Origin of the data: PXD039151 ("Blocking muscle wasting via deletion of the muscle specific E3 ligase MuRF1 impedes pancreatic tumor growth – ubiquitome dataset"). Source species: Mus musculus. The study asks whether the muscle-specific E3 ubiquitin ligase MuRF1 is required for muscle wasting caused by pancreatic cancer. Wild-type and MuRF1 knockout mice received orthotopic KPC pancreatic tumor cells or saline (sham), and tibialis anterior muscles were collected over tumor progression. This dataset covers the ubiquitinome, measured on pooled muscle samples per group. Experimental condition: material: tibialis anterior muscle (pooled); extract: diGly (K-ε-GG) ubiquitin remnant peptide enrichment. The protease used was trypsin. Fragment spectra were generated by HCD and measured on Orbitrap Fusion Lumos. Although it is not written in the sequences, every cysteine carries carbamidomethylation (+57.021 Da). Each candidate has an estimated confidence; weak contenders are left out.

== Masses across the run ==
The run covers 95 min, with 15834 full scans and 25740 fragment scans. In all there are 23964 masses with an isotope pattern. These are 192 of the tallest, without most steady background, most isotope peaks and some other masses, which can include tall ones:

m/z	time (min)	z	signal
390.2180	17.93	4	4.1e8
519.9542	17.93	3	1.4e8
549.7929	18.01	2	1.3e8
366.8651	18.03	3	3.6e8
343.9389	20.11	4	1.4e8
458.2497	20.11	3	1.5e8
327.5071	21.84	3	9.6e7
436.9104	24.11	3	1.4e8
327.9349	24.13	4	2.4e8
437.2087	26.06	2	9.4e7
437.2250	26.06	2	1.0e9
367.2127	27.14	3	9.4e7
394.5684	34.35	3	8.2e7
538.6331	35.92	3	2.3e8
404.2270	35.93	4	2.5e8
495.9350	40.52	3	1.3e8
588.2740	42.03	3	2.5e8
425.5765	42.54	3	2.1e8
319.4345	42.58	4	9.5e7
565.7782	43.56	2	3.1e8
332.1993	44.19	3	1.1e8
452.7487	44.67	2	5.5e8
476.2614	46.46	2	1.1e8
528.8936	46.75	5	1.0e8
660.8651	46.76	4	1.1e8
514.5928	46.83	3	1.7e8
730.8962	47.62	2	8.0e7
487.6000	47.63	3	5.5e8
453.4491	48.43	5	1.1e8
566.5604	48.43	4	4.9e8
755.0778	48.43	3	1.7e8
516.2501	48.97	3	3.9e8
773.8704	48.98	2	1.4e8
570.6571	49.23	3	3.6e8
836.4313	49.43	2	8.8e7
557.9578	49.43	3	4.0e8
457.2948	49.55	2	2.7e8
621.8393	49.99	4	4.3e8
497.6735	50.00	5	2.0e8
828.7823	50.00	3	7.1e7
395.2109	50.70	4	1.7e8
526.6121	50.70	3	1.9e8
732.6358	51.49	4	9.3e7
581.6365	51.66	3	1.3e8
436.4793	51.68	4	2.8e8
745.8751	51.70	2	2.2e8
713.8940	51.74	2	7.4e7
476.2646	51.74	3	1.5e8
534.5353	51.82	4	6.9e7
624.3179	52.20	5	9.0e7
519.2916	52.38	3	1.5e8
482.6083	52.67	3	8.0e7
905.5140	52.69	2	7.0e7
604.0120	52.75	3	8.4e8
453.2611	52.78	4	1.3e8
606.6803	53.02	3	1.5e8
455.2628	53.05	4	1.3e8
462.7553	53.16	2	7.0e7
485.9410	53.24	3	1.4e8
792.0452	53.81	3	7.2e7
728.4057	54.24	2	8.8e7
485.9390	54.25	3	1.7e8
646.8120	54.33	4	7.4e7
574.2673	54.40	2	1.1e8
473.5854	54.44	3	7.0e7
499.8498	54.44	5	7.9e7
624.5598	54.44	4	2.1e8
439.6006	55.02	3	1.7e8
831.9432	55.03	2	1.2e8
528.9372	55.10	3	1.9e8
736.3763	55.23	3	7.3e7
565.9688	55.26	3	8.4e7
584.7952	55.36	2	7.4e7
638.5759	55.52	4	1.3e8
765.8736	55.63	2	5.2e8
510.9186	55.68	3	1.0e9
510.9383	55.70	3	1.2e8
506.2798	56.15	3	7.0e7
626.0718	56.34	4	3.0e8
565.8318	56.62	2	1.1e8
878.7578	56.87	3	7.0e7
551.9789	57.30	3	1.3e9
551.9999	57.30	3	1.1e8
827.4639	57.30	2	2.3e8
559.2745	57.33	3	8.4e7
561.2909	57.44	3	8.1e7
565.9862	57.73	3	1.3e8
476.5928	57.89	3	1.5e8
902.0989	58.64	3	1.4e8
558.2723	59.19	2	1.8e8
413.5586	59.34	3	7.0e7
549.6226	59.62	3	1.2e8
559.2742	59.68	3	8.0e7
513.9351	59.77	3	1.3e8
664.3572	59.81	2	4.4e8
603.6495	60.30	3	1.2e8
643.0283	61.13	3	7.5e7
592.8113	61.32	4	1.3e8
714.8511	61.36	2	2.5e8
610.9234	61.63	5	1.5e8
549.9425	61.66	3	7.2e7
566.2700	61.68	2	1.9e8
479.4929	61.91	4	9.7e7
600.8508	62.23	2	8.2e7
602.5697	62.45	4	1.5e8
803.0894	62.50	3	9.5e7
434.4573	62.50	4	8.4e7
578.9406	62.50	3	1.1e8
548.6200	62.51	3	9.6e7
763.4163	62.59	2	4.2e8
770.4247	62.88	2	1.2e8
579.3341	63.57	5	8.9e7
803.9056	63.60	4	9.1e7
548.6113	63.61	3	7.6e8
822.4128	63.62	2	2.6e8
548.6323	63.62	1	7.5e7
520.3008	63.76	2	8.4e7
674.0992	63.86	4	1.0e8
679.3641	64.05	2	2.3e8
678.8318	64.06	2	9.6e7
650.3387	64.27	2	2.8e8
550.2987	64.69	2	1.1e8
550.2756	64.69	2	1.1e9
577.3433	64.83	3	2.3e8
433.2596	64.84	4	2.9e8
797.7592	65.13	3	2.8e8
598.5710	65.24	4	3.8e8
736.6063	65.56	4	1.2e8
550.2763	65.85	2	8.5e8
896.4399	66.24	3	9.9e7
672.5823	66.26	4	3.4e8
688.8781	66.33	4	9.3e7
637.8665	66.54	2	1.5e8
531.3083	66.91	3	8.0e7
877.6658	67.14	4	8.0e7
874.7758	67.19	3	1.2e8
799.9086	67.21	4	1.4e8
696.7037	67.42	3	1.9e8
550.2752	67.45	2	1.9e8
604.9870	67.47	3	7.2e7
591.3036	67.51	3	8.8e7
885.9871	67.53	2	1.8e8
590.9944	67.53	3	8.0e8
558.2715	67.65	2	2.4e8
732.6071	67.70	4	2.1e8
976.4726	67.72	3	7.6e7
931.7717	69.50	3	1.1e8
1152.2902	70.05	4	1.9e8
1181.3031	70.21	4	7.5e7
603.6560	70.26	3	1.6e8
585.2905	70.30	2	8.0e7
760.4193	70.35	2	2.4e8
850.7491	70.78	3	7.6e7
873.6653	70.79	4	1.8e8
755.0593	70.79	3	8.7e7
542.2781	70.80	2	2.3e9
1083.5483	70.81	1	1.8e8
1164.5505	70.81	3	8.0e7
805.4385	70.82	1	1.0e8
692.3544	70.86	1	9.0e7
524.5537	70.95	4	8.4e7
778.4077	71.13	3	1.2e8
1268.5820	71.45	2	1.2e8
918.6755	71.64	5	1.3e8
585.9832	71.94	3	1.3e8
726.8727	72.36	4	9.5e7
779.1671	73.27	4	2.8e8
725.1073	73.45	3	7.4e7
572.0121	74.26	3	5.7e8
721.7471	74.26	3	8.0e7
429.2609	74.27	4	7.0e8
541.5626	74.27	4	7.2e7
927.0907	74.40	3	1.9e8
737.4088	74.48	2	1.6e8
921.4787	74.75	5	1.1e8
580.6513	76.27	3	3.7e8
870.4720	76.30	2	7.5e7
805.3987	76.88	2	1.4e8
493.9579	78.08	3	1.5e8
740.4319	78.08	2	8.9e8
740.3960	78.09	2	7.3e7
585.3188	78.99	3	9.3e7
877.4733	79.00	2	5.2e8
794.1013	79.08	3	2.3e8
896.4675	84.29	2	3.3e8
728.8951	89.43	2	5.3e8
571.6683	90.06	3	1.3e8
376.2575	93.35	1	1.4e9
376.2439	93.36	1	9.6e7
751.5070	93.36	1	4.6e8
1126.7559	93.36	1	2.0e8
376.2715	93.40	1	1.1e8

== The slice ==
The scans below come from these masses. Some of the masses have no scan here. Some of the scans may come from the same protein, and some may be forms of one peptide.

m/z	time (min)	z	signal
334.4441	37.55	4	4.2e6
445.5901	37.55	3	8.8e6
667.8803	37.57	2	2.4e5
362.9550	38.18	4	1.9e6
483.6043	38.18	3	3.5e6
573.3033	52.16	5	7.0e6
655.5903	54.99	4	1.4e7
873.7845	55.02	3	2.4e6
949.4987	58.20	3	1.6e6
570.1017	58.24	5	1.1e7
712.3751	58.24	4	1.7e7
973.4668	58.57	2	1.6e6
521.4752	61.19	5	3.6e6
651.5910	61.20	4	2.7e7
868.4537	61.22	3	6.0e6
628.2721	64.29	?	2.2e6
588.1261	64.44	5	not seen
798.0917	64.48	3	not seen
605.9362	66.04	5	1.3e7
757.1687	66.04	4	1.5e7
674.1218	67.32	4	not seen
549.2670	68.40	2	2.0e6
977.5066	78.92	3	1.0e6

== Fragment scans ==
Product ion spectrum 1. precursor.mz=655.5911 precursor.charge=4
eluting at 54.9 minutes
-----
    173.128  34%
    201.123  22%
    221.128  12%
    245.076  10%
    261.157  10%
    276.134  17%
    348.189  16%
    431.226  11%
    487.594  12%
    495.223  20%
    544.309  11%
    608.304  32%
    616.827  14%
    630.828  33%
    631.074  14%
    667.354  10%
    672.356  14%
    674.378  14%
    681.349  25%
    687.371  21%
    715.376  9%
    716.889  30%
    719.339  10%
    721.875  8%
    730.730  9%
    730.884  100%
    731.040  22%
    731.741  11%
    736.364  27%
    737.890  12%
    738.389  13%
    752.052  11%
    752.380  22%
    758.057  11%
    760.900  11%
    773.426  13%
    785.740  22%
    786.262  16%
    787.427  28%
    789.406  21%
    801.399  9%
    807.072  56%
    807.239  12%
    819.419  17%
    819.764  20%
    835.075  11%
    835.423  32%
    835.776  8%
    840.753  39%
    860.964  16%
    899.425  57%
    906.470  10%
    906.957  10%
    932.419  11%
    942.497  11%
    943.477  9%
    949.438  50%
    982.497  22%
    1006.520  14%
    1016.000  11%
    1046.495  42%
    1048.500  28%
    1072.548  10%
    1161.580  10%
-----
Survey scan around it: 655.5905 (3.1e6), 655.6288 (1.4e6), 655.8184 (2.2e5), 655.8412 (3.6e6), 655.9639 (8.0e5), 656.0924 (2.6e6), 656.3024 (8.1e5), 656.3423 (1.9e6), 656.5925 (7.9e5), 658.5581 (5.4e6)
Matches:
- VTFQLKAERSYHIFYQIM(+15.99)SNK (99%)
Source protein: Myosin-4 (Myh4, Q5SX39) (or a close relative)
Identified fragments: y2+ +NK = 261.157, y4+ +M(+15.99)S = 495.223, y5+ +I = 608.304, y6+ +Q = 736.364, y7+ +Y = 899.425, y8+ +F = 1046.495, y16++ = 1016.000, y17++ +L = 1072.548, y17+++ = 715.376, y19+++ +FQ = 807.072, y20+++ +T = 840.753, b2+ +VT = 201.123, b3+ +F = 348.189, b12++ = 730.884, b12+++ = 487.594, b13++ +I = 787.427, b14++ +F = 860.964, b15++ +Y = 942.497, b16++ +Q = 1006.520, b18+++ +IM(+15.99) = 758.057, y4-CH4SO+ = 431.226, y5-CH4SO+ = 544.309, y6-NH3+ = 719.339, y7-CH4SO+ = 835.423, y8-CH4SO+ = 982.497, b12-H2O++ = 721.875, a2+ = 173.128, int FQ = 276.134

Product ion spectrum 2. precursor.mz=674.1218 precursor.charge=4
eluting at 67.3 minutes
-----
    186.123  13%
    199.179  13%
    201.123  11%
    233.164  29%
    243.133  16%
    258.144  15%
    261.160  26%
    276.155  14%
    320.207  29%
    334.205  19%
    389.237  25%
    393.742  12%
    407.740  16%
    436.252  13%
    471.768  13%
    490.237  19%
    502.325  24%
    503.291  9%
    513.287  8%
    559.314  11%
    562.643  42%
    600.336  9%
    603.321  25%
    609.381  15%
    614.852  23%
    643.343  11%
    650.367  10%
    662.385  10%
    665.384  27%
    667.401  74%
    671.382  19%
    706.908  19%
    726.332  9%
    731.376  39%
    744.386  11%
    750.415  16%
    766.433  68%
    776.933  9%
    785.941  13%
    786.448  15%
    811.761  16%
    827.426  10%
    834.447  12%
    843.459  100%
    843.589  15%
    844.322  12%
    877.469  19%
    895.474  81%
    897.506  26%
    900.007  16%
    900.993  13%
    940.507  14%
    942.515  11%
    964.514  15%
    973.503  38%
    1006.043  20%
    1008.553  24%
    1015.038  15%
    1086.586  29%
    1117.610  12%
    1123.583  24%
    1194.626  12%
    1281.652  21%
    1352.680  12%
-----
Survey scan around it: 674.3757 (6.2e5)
Matches:
- FIRIHFGATGKLASADIETYLLEK (99%)
Source protein: Myosin-4 (Myh4, Q5SX39) (or a close relative)
Identified fragments: y2+ +EK = 276.155, y3+ +L = 389.237, y4+ +L = 502.325, y5+ +Y = 665.384, y6+ +T = 766.433, y7+ +E = 895.474, y8+ +I = 1008.553, y9+ +D = 1123.583, y10+ +A = 1194.626, y11+ +S = 1281.652, y12+ +A = 1352.680, y18++ = 940.507, y22+++ = 811.761, b2+ +FI = 261.160, b5+ +RIH = 667.401, b5++ = 334.205, b6++ +F = 407.740, b7++ +G = 436.252, b8+ +A = 942.515, b8++ = 471.768, b11++ +TGK = 614.852, b12++ +L = 671.382, b13++ +A = 706.908, b14++ +S = 750.415, b15++ +A = 785.941, b16++ +D = 843.459, b16+++ = 562.643, b17++ +I = 900.007, b17+++ = 600.336, b18++ +E = 964.514, b18+++ = 643.343, b19++ +T = 1015.038, b20+++ +Y = 731.376, y2-H2O+ = 258.144, y7-H2O+ = 877.469, b5-NH3+ = 650.367, b9-H2O++ = 513.287, b12-H2O++ = 662.385, b15-H2O++ = 776.933, b16-H2O++ = 834.447, b19-H2O++ = 1006.043, a2+ = 233.164, int GK = 186.123, int IE = 243.133, b15++ M+1 = 786.448

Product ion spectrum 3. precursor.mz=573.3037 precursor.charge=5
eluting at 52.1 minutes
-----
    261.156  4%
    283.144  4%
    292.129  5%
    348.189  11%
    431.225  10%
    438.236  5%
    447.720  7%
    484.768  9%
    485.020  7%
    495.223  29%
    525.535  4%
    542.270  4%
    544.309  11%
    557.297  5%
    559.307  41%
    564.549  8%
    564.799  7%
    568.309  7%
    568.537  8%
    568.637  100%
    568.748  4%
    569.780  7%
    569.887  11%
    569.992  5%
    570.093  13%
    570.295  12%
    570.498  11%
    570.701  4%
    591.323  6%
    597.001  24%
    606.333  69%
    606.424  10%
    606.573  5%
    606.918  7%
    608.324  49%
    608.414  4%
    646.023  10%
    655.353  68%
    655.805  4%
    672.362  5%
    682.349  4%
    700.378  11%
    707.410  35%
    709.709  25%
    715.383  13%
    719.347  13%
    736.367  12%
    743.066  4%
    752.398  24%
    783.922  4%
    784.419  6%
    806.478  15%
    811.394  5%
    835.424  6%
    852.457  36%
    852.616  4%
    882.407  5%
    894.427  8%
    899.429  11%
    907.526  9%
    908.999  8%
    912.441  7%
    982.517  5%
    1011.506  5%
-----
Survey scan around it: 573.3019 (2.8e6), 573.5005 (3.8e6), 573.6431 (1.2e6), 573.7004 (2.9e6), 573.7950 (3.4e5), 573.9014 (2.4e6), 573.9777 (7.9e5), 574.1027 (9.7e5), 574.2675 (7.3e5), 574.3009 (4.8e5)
Relative to scan 1, the neutral mass is about 243.15 Da heavier. Recurring here: that scan's y2+, y4+, y6+ and y7+. Moved by the same mass, divided by the ion's charge: scan 1's b3+ to 591.323 (b5+ here), b12++ to 852.457 (b14++ here), b12+++ to 568.637 (b14+++ here), b13++ to 908.999 (b15++ here), b14++ to 982.517 (b16++ here).
Matches:
- SRVTFQLKAERSYHIFYQIM(+15.99)SNK (90%)
Source protein: Myosin-4 (Myh4, Q5SX39) (or a close relative)
Identified fragments: y2+ +NK = 261.156, y3+ +S = 348.189, y4+ +M(+15.99) = 495.223, y6+ +QI = 736.367, y7+ +Y = 899.429, b5+ = 591.323, b13++ = 783.922, b14++ +H = 852.457, b14+++ = 568.637, b15++ +I = 908.999, b15+++ = 606.333, b16++ +F = 982.517, b16+++ = 655.353, b17+++ +Y = 709.709, b18+++ +Q = 752.398, y4-CH4SO+ = 431.225, y5-CH4SO+ = 544.309, y6-NH3+ = 719.347, y7-NH3+ = 882.407, parent-NH3^5 = 569.887, int YQ = 292.129, parent-NH3^5 M+1 = 570.093, parent-NH3^5 M+2 = 570.295, parent-NH3^5 M+3 = 570.498, b13++ M+1 = 784.419

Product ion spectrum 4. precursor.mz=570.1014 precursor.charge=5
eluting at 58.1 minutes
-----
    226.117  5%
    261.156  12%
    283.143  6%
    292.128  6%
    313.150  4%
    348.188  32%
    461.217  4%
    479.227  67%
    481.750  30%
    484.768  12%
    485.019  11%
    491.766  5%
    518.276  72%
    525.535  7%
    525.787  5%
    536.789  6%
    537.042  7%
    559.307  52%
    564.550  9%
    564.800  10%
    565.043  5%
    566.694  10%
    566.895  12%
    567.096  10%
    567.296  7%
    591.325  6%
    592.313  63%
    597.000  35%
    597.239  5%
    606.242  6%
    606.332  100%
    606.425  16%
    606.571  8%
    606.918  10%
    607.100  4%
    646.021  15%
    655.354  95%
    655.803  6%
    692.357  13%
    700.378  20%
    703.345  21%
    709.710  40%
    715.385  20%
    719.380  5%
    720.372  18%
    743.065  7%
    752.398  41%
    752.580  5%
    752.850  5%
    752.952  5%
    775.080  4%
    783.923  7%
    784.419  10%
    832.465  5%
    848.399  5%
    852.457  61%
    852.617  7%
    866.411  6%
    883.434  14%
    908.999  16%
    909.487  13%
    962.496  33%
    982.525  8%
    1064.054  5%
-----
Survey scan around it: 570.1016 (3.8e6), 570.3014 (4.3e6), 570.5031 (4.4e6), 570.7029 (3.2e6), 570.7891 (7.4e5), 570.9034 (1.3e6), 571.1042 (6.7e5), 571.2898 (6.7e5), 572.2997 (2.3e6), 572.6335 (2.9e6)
Against scan 3, this peptide measures about 16.01 Da lighter. The peaks in common include that scan's b15++, b15+++, b16++, b16+++, b17+++, b18+++, y2+ and y3+. Shifted by that mass: scan 3's y6+ to 720.372, y7+ to 883.434.
Matches:
- SRVTFQLKAERSYHIFYQIMSNK (99%)
Source protein: Myosin-4 (Myh4, Q5SX39) (or a close relative)
Identified fragments: y2+ +NK = 261.156, y3+ +S = 348.188, y4+ +M = 479.227, y5+ +I = 592.313, y6+ +Q = 720.372, y7+ +Y = 883.434, b5+ = 591.325, b6+ +Q = 719.380, b7+ +L = 832.465, b13++ = 783.923, b14++ +H = 852.457, b15++ +I = 908.999, b15+++ = 606.332, b16++ +F = 982.525, b16+++ = 655.354, b17++ +Y = 1064.054, b17+++ = 709.710, b18+++ +Q = 752.398, y4-H2O+ = 461.217, y6-NH3+ = 703.345, y7-NH3+ = 866.411, parent-NH3^5 = 566.694, int YQ = 292.128, parent-NH3^5 M+1 = 566.895, parent-NH3^5 M+2 = 567.096, parent-NH3^5 M+3 = 567.296, b13++ M+1 = 784.419

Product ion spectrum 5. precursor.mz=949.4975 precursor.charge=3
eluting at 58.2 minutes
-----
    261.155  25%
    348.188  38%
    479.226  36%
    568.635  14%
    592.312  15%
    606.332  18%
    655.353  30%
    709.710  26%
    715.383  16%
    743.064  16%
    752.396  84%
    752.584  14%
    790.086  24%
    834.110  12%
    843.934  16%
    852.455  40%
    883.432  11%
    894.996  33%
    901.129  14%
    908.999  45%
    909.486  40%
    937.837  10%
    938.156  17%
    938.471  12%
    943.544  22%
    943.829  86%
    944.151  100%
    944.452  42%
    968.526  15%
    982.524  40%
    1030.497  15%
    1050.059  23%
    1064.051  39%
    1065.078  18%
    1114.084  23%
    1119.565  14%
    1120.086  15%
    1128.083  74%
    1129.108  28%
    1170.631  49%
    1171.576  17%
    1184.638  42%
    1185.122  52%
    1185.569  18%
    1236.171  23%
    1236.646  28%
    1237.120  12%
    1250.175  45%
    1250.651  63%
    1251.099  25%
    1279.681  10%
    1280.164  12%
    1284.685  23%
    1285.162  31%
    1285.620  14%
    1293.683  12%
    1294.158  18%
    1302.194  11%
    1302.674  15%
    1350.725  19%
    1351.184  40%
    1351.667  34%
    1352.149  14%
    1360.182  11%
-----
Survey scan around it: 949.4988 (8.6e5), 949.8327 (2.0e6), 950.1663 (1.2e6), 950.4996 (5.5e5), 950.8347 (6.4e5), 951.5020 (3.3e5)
Same neutral mass as scan 4, in a different charge state and at about the same time. Recurring here: scan 4's b15++, b16++, b17++, y2+, y3+, y4+, y5+ and y7+.
Matches:
- SRVTFQLKAERSYHIFYQIMSNK (90%)
Source protein: Myosin-4 (Myh4, Q5SX39) (or a close relative)
Identified fragments: y2+ +NK = 261.155, y3+ +S = 348.188, y4+ +M = 479.226, y5+ +I = 592.312, y7+ +YQ = 883.432, y8+ +F = 1030.497, y13++ = 843.934, y21++ = 1302.194, b14++ = 852.455, b15++ +I = 908.999, b16++ +F = 982.524, b17++ +Y = 1064.051, b18++ +Q = 1128.083, b19++ +I = 1184.638, b20++ +M = 1250.175, b21++ +S = 1293.683, y18-NH3++ = 1120.086, b8-NH3+ = 943.544, b18-NH3++ = 1119.565, b21-H2O++ = 1284.685, b21-NH3++ = 1285.162, parent-NH3+++ = 943.829

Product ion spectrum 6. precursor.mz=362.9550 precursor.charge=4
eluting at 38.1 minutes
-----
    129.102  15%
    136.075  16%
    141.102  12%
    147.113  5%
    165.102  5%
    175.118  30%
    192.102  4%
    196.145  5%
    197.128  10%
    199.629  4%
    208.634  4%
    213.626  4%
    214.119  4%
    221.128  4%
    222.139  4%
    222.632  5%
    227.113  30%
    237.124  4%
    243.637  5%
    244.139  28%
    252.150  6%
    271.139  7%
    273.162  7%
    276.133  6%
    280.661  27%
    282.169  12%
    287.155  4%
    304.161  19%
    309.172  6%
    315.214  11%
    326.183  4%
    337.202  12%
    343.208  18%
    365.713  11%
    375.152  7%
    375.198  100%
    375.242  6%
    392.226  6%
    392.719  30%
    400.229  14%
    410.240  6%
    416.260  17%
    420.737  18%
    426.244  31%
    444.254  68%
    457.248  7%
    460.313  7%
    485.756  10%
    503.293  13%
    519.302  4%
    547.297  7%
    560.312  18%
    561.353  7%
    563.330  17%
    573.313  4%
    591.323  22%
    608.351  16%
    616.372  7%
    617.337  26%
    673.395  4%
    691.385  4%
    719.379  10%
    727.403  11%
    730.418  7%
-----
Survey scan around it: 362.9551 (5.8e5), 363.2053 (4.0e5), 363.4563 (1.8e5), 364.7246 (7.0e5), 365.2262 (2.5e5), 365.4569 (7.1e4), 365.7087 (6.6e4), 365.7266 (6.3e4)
Matches:
- SRVTFQLK(+114.04)AER (99%)
Source protein: Myosin-4 (Myh4, Q5SX39) (or a close relative)
Identified fragments: y1+ +R = 175.118, y2+ +E = 304.161, y3+ +A = 375.198, y4+ +K(+114.04) = 617.337, y4++ = 309.172, y5+ +L = 730.418, y5++ = 365.713, b2+ +SR = 244.139, b3+ +V = 343.208, b4+ +T = 444.254, b4++ = 222.632, b5+ +F = 591.323, b6+ +Q = 719.379, y6-H2O++ = 420.737, b2-NH3+ = 227.113, b3-NH3+ = 326.183, b4-H2O+ = 426.244, b4-H2O++ = 213.626, b4-NH3++ = 214.119, b5-H2O+ = 573.313, a3+ = 315.214, a4+ = 416.260, a5+ = 563.330, a6+ = 691.385, int FQ = 276.133

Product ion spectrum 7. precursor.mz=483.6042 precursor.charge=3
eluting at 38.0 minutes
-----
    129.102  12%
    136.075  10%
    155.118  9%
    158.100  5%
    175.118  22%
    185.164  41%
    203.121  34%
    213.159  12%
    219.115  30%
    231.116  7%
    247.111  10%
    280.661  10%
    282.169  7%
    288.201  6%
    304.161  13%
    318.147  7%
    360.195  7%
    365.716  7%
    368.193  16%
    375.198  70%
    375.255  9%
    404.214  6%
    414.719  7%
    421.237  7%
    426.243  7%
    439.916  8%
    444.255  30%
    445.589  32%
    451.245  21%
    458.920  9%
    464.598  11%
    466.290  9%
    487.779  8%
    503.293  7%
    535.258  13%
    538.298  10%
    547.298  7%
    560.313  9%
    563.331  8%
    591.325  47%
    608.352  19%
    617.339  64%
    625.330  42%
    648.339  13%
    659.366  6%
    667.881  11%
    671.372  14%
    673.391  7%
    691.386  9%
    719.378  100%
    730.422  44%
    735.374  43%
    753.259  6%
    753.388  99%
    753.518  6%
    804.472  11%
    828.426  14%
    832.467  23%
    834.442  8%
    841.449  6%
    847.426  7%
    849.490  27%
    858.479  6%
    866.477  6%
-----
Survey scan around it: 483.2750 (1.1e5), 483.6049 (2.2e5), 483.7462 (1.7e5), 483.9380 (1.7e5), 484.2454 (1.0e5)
The same neutral mass as scan 6, in a different charge state and at about the same time. Recurring here: that scan's b5+, b6+, y1+, y2+, y3+, y4+, y5+ and y5++.
Matches:
- SRVTFQLK(+114.04)AER (99%)
Source protein: Myosin-4 (Myh4, Q5SX39) (or a close relative)
Identified fragments: y1+ +R = 175.118, y2+ +E = 304.161, y3+ +A = 375.198, y4+ +K(+114.04) = 617.339, y5+ +L = 730.422, y5++ = 365.716, y6+ +Q = 858.479, b4+ = 444.255, b5+ +F = 591.325, b6+ +Q = 719.378, b6++ = 360.195, b7+ +L = 832.467, y6-NH3+ = 841.449, b4-H2O+ = 426.243, a5+ = 563.331, a6+ = 691.386, a7+ = 804.472
Probably co-isolated: VIQSYSIR/2 at m/z 483.27, with b2+ = 213.159, y2+ = 288.201, y4+ = 538.298, y5+ = 625.330, y6+ = 753.388, y7+ = 866.477

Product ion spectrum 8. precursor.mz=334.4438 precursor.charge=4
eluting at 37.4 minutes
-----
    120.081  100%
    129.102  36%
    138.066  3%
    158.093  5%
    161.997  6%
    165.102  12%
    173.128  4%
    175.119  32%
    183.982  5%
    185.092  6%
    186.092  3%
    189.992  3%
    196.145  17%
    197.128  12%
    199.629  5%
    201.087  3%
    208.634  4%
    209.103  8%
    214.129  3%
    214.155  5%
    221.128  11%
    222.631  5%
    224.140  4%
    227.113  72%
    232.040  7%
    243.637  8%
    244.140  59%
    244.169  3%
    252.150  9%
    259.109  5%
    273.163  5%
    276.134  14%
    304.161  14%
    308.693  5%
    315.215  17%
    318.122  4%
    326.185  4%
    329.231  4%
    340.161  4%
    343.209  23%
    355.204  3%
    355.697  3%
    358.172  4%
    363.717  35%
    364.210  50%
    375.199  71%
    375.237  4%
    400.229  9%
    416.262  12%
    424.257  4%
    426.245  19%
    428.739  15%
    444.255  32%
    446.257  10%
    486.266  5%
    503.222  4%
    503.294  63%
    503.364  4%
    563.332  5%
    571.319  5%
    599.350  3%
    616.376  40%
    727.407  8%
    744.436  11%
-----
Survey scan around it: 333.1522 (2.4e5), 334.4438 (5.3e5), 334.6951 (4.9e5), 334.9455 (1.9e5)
Against scan 7, the neutral mass is about 114.04 Da lighter. Recurring here: scan 7's b4+, y1+, y2+ and y3+. Moved by the same mass, divided by the ion's charge: scan 7's y4+ to 503.294, y5+ to 616.376, y5++ to 308.693, y6+ to 744.436.
Matches:
- SRVTFQLKAER (99%)
Source protein: Myosin-4 (Myh4, Q5SX39) (or a close relative)
Identified fragments: y1+ +R = 175.119, y2+ +E = 304.161, y3+ +A = 375.199, y4+ +K = 503.294, y4++ = 252.150, y5+ +L = 616.376, y5++ = 308.693, y6+ +Q = 744.436, y7++ +F = 446.257, b2+ +SR = 244.140, b3+ +V = 343.209, b4+ +T = 444.255, b4++ = 222.631, y1-NH3+ = 158.093, y3-NH3+ = 358.172, y4-NH3+ = 486.266, y4-NH3++ = 243.637, y5-NH3+ = 599.350, y6-NH3+ = 727.407, y6-H2O++ = 363.717, y6-NH3++ = 364.210, b2-NH3+ = 227.113, b3-NH3+ = 326.185, b4-H2O+ = 426.245, a3+ = 315.215, a4+ = 416.262, int AE = 201.087, int FQ = 276.134, immonium F = 120.081

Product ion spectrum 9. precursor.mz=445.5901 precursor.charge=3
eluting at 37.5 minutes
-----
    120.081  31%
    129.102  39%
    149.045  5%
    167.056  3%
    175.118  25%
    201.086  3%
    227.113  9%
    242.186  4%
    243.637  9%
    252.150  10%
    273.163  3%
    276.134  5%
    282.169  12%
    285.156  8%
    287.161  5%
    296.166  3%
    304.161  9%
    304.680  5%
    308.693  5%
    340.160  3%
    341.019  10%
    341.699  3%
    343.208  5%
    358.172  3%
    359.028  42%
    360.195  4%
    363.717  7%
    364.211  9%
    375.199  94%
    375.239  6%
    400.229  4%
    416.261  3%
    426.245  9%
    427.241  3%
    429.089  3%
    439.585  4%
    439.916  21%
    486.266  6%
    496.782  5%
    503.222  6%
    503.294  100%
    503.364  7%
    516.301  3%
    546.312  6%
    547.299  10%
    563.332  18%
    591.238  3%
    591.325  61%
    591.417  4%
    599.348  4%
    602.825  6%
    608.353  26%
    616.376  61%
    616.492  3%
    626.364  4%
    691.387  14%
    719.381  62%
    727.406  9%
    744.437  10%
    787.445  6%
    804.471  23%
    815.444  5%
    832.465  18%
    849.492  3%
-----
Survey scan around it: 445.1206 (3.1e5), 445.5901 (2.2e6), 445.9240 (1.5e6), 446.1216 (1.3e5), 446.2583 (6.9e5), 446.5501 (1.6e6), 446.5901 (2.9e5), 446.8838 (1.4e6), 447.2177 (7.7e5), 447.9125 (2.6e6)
Same neutral mass as scan 8, at another charge and at about the same time. Recurring here: scan 8's y1+, y2+, y3+, y4+, y4++, y5+, y5++ and y6+.
Matches:
- SRVTFQLKAER (99%)
Source protein: Myosin-4 (Myh4, Q5SX39) (or a close relative)
Identified fragments: y1+ +R = 175.118, y2+ +E = 304.161, y3+ +A = 375.199, y4+ +K = 503.294, y4++ = 252.150, y5+ +L = 616.376, y5++ = 308.693, y6+ +Q = 744.437, y8++ +TF = 496.782, y9++ +V = 546.312, b3+ +SRV = 343.208, b5+ +TF = 591.325, b5++ = 296.166, b6+ +Q = 719.381, b6++ = 360.195, b7+ +L = 832.465, b9++ +KA = 516.301, y3-NH3+ = 358.172, y4-NH3+ = 486.266, y4-NH3++ = 243.637, y5-NH3+ = 599.348, y6-NH3+ = 727.406, y6-H2O++ = 363.717, y6-NH3++ = 364.211, b2-NH3+ = 227.113, b4-H2O+ = 426.245, b5-H2O++ = 287.161, b7-NH3+ = 815.444, a5+ = 563.332, a6+ = 691.387, a7+ = 804.471, parent-H2O+++ = 439.585, parent-NH3+++ = 439.916, int AE = 201.086, int LK = 242.186, int FQ = 276.134, immonium F = 120.081

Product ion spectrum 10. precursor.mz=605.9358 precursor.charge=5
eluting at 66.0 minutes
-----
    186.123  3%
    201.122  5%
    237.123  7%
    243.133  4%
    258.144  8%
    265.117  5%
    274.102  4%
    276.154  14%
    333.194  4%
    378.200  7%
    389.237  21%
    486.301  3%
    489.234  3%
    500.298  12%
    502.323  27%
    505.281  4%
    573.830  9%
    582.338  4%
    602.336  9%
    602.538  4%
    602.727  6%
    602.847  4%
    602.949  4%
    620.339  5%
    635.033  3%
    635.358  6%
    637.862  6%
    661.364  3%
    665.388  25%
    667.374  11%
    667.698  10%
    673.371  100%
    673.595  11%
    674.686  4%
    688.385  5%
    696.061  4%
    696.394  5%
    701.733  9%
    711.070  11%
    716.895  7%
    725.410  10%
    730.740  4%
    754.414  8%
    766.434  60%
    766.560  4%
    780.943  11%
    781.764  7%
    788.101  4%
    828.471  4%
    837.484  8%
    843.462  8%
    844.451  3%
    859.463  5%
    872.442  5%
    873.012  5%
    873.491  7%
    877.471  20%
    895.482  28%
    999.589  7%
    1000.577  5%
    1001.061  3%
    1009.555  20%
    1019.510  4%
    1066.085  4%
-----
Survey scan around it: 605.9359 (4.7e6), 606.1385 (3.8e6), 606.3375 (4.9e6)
Against scan 2, this peptide measures about 332.18 Da heavier. Recurring here: that scan's y2+, y3+, y4+, y5+, y6+ and y7+. Moved by the same mass, divided by the ion's charge: that scan's b5+ to 999.589 (b8+ here), b5++ to 500.298 (b8++ here), b6++ to 573.830 (b9++ here), b7++ to 602.336 (b10++ here), b8++ to 637.862 (b11++ here).
Matches:
- FGKFIRIHFGATGKLASADIETYLLEK (99%)
Source protein: Myosin-4 (Myh4, Q5SX39) (or a close relative)
Identified fragments: y2+ +EK = 276.154, y3+ +L = 389.237, y4+ +L = 502.323, y5+ +Y = 665.388, y6+ +T = 766.434, y7+ +E = 895.482, b3+ +FGK = 333.194, b8+ = 999.589, b8++ = 500.298, b9++ +F = 573.830, b10++ +G = 602.336, b11++ +A = 637.862, b12++ +T = 688.385, b13++ +G = 716.895, b14++ +K = 780.943, b15++ +L = 837.484, b16++ +A = 873.012, b16+++ = 582.338, b18+++ +SA = 635.033, b19++ +D = 1009.555, b19+++ = 673.371, b20++ +I = 1066.085, b20+++ = 711.070, y2-H2O+ = 258.144, y7-H2O+ = 877.471, b15-H2O++ = 828.471, parent-NH3^5 = 602.538, int GK = 186.123, int TY-CO = 237.123, int IE = 243.133, int TY = 265.117, int SAD = 274.102, int TYL = 378.200

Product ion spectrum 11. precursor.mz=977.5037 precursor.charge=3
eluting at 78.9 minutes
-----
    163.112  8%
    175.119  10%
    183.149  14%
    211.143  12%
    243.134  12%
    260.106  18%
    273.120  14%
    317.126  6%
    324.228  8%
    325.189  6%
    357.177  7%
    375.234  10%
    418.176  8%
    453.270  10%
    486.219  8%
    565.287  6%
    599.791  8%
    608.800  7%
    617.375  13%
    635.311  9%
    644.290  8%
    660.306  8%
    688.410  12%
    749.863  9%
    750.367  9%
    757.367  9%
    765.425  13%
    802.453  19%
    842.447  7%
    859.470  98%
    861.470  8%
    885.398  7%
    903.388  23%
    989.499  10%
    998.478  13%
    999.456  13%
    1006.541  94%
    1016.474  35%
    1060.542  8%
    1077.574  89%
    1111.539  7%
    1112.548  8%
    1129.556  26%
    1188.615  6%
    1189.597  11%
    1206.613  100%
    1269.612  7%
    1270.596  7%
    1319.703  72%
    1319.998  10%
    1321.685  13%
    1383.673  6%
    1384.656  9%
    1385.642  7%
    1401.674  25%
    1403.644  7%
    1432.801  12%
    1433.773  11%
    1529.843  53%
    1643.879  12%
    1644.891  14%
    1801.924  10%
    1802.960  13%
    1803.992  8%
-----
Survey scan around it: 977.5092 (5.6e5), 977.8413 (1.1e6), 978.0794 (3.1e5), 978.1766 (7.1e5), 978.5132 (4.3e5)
Matches:
- MQGTLEDQIISANPLLEAFGNAK(+114.04)TVR (99%)
Source protein: Myosin-4 (Myh4, Q5SX39) (or a close relative)
Identified fragments: y1+ +R = 175.119, y3+ +TV = 375.234, y4+ +K(+114.04) = 617.375, y5+ +A = 688.410, y6+ +N = 802.453, y7+ +G = 859.470, y8+ +F = 1006.541, y9+ +A = 1077.574, y10+ +E = 1206.613, y11+ +L = 1319.703, y12+ +L = 1432.801, y13+ +P = 1529.843, y13++ = 765.425, y14+ +N = 1643.879, b2+ +MQ = 260.106, b3+ +G = 317.126, b4+ +T = 418.176, b6+ +LE = 660.306, b8+ +DQ = 903.388, b9+ +I = 1016.474, b10+ +I = 1129.556, b13+ +SAN = 1401.674, y7-NH3+ = 842.447, y9-NH3+ = 1060.542, y10-H2O+ = 1188.615, y10-NH3+ = 1189.597, b9-NH3+ = 999.456, b10-H2O+ = 1111.539, b12-H2O+ = 1269.612, b12-NH3+ = 1270.596, b13-H2O+ = 1383.673, b13-NH3+ = 1384.656, int PL-CO = 183.149, int PL = 211.143, int LE = 243.134, int SAN = 273.120, int PLL = 324.228, int NPL = 325.189, int DQI = 357.177, int PLLE = 453.270, int LEDQ = 486.219, b10-H2O+ M+1 = 1112.548, y14+ M+1 = 1644.891

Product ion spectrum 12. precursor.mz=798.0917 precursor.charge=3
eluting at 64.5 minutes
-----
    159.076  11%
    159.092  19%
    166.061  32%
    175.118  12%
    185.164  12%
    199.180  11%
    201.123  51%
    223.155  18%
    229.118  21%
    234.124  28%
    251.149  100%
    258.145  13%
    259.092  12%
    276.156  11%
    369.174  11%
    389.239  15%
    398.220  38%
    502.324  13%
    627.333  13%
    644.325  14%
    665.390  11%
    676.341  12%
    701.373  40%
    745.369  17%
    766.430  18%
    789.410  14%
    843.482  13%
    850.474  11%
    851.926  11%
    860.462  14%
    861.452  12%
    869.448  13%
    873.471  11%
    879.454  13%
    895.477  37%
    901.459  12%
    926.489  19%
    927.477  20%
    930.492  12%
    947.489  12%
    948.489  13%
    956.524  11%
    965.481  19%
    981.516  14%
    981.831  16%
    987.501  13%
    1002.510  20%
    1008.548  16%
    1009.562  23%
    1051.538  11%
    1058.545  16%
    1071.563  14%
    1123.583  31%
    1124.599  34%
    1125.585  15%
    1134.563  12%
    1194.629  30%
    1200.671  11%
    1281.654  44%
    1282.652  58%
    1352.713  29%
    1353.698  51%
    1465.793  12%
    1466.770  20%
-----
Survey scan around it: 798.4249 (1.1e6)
Matches:
- IHFGATGK(+114.04)LASADIETYLLEK selected as M+1 (99%)
Source protein: Myosin-4 (Myh4, Q5SX39) (or a close relative)
Identified fragments: y2+ +EK = 276.156, y3+ +L = 389.239, y4+ +L = 502.324, y5+ +Y = 665.390, y6+ +T = 766.430, y7+ +E = 895.477, y8+ +I = 1008.548, y9+ +D = 1123.583, y10+ +A = 1194.629, y11+ +S = 1281.654, y12+ +A = 1352.713, y13+ +L = 1465.793, b2+ +IH = 251.149, b3+ +F = 398.220, b6+ +GAT = 627.333, b8+ +GK(+114.04) = 926.489, b19++ = 1058.545, y2-H2O+ = 258.145, a2+ = 223.155, y11+ M+1 = 1282.652

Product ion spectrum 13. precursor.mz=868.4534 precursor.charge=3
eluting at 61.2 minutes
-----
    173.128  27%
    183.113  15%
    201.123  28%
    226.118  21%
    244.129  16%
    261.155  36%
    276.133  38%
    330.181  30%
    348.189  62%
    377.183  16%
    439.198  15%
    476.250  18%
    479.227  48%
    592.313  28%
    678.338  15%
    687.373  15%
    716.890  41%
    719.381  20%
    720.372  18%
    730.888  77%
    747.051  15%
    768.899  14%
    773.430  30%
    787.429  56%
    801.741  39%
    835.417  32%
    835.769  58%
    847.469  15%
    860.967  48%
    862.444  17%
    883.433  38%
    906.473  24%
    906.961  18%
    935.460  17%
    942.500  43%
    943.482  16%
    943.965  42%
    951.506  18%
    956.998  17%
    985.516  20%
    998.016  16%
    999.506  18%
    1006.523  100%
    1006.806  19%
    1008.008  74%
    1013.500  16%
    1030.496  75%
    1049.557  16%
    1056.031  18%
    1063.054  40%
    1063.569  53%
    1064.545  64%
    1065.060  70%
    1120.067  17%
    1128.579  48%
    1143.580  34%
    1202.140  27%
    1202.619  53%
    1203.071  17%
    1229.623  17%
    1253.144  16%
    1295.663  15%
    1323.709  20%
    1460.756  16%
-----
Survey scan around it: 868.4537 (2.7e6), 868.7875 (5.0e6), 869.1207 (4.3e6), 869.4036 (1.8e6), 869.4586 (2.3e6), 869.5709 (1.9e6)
Compared with scan 1, the neutral mass is about 16.00 Da lighter. Recurring here: that scan's b2+, b3+, b12++, b13++, b14++, b15++, b16++ and y2+. Moved by the same mass: that scan's y4+ to 479.227, y5+ to 592.313, y6+ to 720.372, y7+ to 883.433, y8+ to 1030.496.
Matches:
- VTFQLKAERSYHIFYQIMSNK (99%)
Source protein: Myosin-4 (Myh4, Q5SX39) (or a close relative)
Identified fragments: y2+ +NK = 261.155, y4+ +MS = 479.227, y5+ +I = 592.313, y6+ +Q = 720.372, y7+ +Y = 883.433, y8+ +F = 1030.496, y9+ +I = 1143.580, y15++ = 943.965, y16++ +K = 1008.008, y17++ +L = 1064.545, y19++ +FQ = 1202.140, b2+ +VT = 201.123, b3+ +F = 348.189, b4+ +Q = 476.250, b11+ = 1323.709, b12+ +H = 1460.756, b12++ = 730.888, b13++ +I = 787.429, b14++ +F = 860.967, b15++ +Y = 942.500, b16++ +Q = 1006.523, b17++ +I = 1063.054, b18++ +M = 1128.579, y2-NH3+ = 244.129, y13-NH3++ = 835.417, y15-NH3++ = 935.460, y16-NH3++ = 999.506, y17-NH3++ = 1056.031, b2-H2O+ = 183.113, b3-H2O+ = 330.181, b16-NH3++ = 998.016, b18-NH3++ = 1120.067, a2+ = 173.128, parent-H2O+++ = 862.444, int FQ = 276.133, int TFQ = 377.183, int FYQ = 439.198

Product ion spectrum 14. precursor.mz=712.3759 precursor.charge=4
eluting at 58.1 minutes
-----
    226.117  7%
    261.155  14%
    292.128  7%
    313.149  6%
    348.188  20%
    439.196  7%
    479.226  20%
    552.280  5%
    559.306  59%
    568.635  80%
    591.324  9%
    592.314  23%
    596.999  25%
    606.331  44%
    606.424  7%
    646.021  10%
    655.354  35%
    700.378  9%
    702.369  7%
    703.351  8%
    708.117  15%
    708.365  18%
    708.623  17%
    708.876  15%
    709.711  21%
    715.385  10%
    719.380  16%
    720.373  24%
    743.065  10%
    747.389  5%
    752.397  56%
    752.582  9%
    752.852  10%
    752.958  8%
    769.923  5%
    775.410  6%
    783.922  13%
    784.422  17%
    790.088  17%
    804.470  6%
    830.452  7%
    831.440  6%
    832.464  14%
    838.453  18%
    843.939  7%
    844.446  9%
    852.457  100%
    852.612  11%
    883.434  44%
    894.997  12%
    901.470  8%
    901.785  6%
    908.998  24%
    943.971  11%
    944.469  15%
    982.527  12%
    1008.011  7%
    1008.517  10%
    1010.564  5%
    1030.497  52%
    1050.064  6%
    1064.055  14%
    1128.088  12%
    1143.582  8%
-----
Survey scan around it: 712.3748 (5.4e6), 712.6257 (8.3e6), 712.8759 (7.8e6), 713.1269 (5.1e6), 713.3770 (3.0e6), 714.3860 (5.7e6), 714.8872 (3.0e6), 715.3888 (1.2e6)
The same neutral mass as scan 5, at another charge and at about the same time. The peaks in common include scan 5's b18++, y2+, y3+, y4+, y5+, y7+, y8+ and y13++.
Matches:
- SRVTFQLKAERSYHIFYQIMSNK (99%)
Source protein: Myosin-4 (Myh4, Q5SX39) (or a close relative)
Identified fragments: y2+ +NK = 261.155, y3+ +S = 348.188, y4+ +M = 479.226, y5+ +I = 592.314, y6+ +Q = 720.373, y7+ +Y = 883.434, y8+ +F = 1030.497, y9+ +I = 1143.582, y13++ = 843.939, y15++ +AE = 943.971, y16++ +K = 1008.011, b5+ = 591.324, b6+ +Q = 719.380, b7+ +L = 832.464, b13++ = 783.922, b14++ +H = 852.457, b14+++ = 568.635, b15++ +I = 908.998, b15+++ = 606.331, b16++ +F = 982.527, b16+++ = 655.354, b17++ +Y = 1064.055, b17+++ = 709.711, b18++ +Q = 1128.088, b18+++ = 752.397, b19+++ +I = 790.088, y6-NH3+ = 703.351, b6-NH3+ = 702.369, b13-NH3++ = 775.410, a7+ = 804.470, parent-NH3++++ = 708.117, int YQ = 292.128, int FYQ = 439.196, int IFYQ = 552.280, parent-NH3++++ M+1 = 708.365, parent-NH3++++ M+2 = 708.623, parent-NH3++++ M+3 = 708.876, b13++ M+1 = 784.422, y13++ M+1 = 844.446, y15++ M+1 = 944.469, y16++ M+1 = 1008.517

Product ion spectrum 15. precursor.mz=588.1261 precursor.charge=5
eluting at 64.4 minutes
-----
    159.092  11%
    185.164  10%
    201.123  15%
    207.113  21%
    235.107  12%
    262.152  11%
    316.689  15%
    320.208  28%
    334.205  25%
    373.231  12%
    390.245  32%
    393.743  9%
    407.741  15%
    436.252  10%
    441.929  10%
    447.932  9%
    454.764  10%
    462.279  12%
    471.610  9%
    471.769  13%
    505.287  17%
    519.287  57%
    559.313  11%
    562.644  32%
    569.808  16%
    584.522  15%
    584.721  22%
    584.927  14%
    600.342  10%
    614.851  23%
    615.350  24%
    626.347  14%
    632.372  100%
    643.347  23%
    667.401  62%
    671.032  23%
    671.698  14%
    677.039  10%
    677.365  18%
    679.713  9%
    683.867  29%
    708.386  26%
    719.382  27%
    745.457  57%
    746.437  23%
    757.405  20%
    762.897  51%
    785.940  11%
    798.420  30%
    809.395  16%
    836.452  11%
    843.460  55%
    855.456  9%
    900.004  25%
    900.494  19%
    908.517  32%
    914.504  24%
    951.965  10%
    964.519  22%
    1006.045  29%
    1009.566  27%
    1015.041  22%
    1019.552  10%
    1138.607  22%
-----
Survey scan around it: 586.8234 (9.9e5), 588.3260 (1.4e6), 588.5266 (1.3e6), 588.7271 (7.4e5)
Against scan 2, the neutral mass is about 243.14 Da heavier. Recurring here: scan 2's b15++, b16++, b16+++, b17++, b17+++, b18++, b18+++ and b19++. Moved by the same mass: scan 2's y2+ to 519.287 (y4+ here), y3+ to 632.372 (y5+ here), y4+ to 745.457 (y6+ here), y5+ to 908.517 (y7+ here), y6+ to 1009.566 (y8+ here).
Matches:
- FIRIHFGATGKLASADIETYLLEKSR (99%)
Source protein: Myosin-4 (Myh4, Q5SX39) (or a close relative)
Identified fragments: y2+ +SR = 262.152, y3+ +K = 390.245, y4+ +E = 519.287, y5+ +L = 632.372, y5++ = 316.689, y6+ +L = 745.457, y6++ = 373.231, y7+ +Y = 908.517, y7++ = 454.764, y8+ +T = 1009.566, y8++ = 505.287, y9+ +E = 1138.607, y9++ = 569.808, y10++ +I = 626.347, y11++ +D = 683.867, y12++ +A = 719.382, y13++ +S = 762.897, y14++ +A = 798.420, y20+++ = 708.386, y21+++ +F = 757.405, b5+ = 667.401, b5++ = 334.205, b6++ +F = 407.741, b7++ +G = 436.252, b8++ +A = 471.769, b11++ +TGK = 614.851, b12+++ +L = 447.932, b13+++ +A = 471.610, b15++ +SA = 785.940, b16++ +D = 843.460, b16+++ = 562.644, b17++ +I = 900.004, b17+++ = 600.342, b18++ +E = 964.519, b18+++ = 643.347, b19++ +T = 1015.041, b19+++ = 677.039, y5-NH3+ = 615.350, b19-H2O++ = 1006.045, parent-H2O^5 = 584.522, parent-NH3^5 = 584.721

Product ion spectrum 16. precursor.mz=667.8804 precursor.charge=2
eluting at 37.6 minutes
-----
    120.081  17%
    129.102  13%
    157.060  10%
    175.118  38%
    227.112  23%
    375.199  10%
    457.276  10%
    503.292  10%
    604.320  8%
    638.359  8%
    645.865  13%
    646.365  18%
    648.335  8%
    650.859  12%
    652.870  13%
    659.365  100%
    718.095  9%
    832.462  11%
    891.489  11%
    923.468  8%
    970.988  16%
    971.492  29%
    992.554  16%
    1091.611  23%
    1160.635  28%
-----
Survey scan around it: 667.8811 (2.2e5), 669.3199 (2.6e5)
Same neutral mass as scan 8, in a different charge state and at about the same time. The peaks in common include scan 8's y1+, y3+ and y4+.
Matches:
- SRVTFQLKAER (99%)
Source protein: Myosin-4 (Myh4, Q5SX39) (or a close relative)
Identified fragments: y1+ +R = 175.118, y3+ +AE = 375.199, y4+ +K = 503.292, y7+ +FQL = 891.489, y8+ +T = 992.554, y9+ +V = 1091.611, b7+ = 832.462, b10+ +KAE = 1160.635, b2-NH3+ = 227.112, parent-NH3++ = 659.365, immonium F = 120.081

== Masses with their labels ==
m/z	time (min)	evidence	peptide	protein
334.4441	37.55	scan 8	SRVTFQLKAER	Myh4 (or a close relative)
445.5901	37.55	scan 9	SRVTFQLKAER	Myh4 (or a close relative)
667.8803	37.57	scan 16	SRVTFQLKAER	Myh4 (or a close relative)
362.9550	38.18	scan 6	SRVTFQLK(+114.04)AER	Myh4 (or a close relative)
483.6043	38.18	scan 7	SRVTFQLK(+114.04)AER	Myh4 (or a close relative)
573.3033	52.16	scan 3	SRVTFQLKAERSYHIFYQIM(+15.99)SNK	Myh4 (or a close relative)
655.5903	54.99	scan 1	VTFQLKAERSYHIFYQIM(+15.99)SNK	Myh4 (or a close relative)
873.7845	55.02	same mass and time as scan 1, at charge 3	VTFQLKAERSYHIFYQIM(+15.99)SNK	Myh4 (or a close relative)
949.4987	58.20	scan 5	SRVTFQLKAERSYHIFYQIMSNK	Myh4 (or a close relative)
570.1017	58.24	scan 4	SRVTFQLKAERSYHIFYQIMSNK	Myh4 (or a close relative)
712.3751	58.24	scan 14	SRVTFQLKAERSYHIFYQIMSNK	Myh4 (or a close relative)
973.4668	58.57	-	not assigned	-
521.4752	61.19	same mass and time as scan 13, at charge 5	VTFQLKAERSYHIFYQIMSNK	Myh4 (or a close relative)
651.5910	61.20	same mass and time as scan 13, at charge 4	VTFQLKAERSYHIFYQIMSNK	Myh4 (or a close relative)
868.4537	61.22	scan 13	VTFQLKAERSYHIFYQIMSNK	Myh4 (or a close relative)
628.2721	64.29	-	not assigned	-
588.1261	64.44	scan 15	FIRIHFGATGKLASADIETYLLEKSR	Myh4 (or a close relative)
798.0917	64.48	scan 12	IHFGATGK(+114.04)LASADIETYLLEK selected as M+1	Myh4 (or a close relative)
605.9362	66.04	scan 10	FGKFIRIHFGATGKLASADIETYLLEK	Myh4 (or a close relative)
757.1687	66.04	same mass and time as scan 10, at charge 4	FGKFIRIHFGATGKLASADIETYLLEK	Myh4 (or a close relative)
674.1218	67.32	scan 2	FIRIHFGATGKLASADIETYLLEK	Myh4 (or a close relative)
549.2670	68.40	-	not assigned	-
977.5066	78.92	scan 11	MQGTLEDQIISANPLLEAFGNAK(+114.04)TVR	Myh4 (or a close relative)

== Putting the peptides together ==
- Scans 1, 2, 3, 4, 5, 6, 7, 8, 9, 10, 11, 12, 13, 14, 15 and 16: 8 peptides of Myosin-4 (Myh4, Q5SX39). These scans cover residues 215-240 and 247-296 of its 1939 residues. Each could also come from a close relative.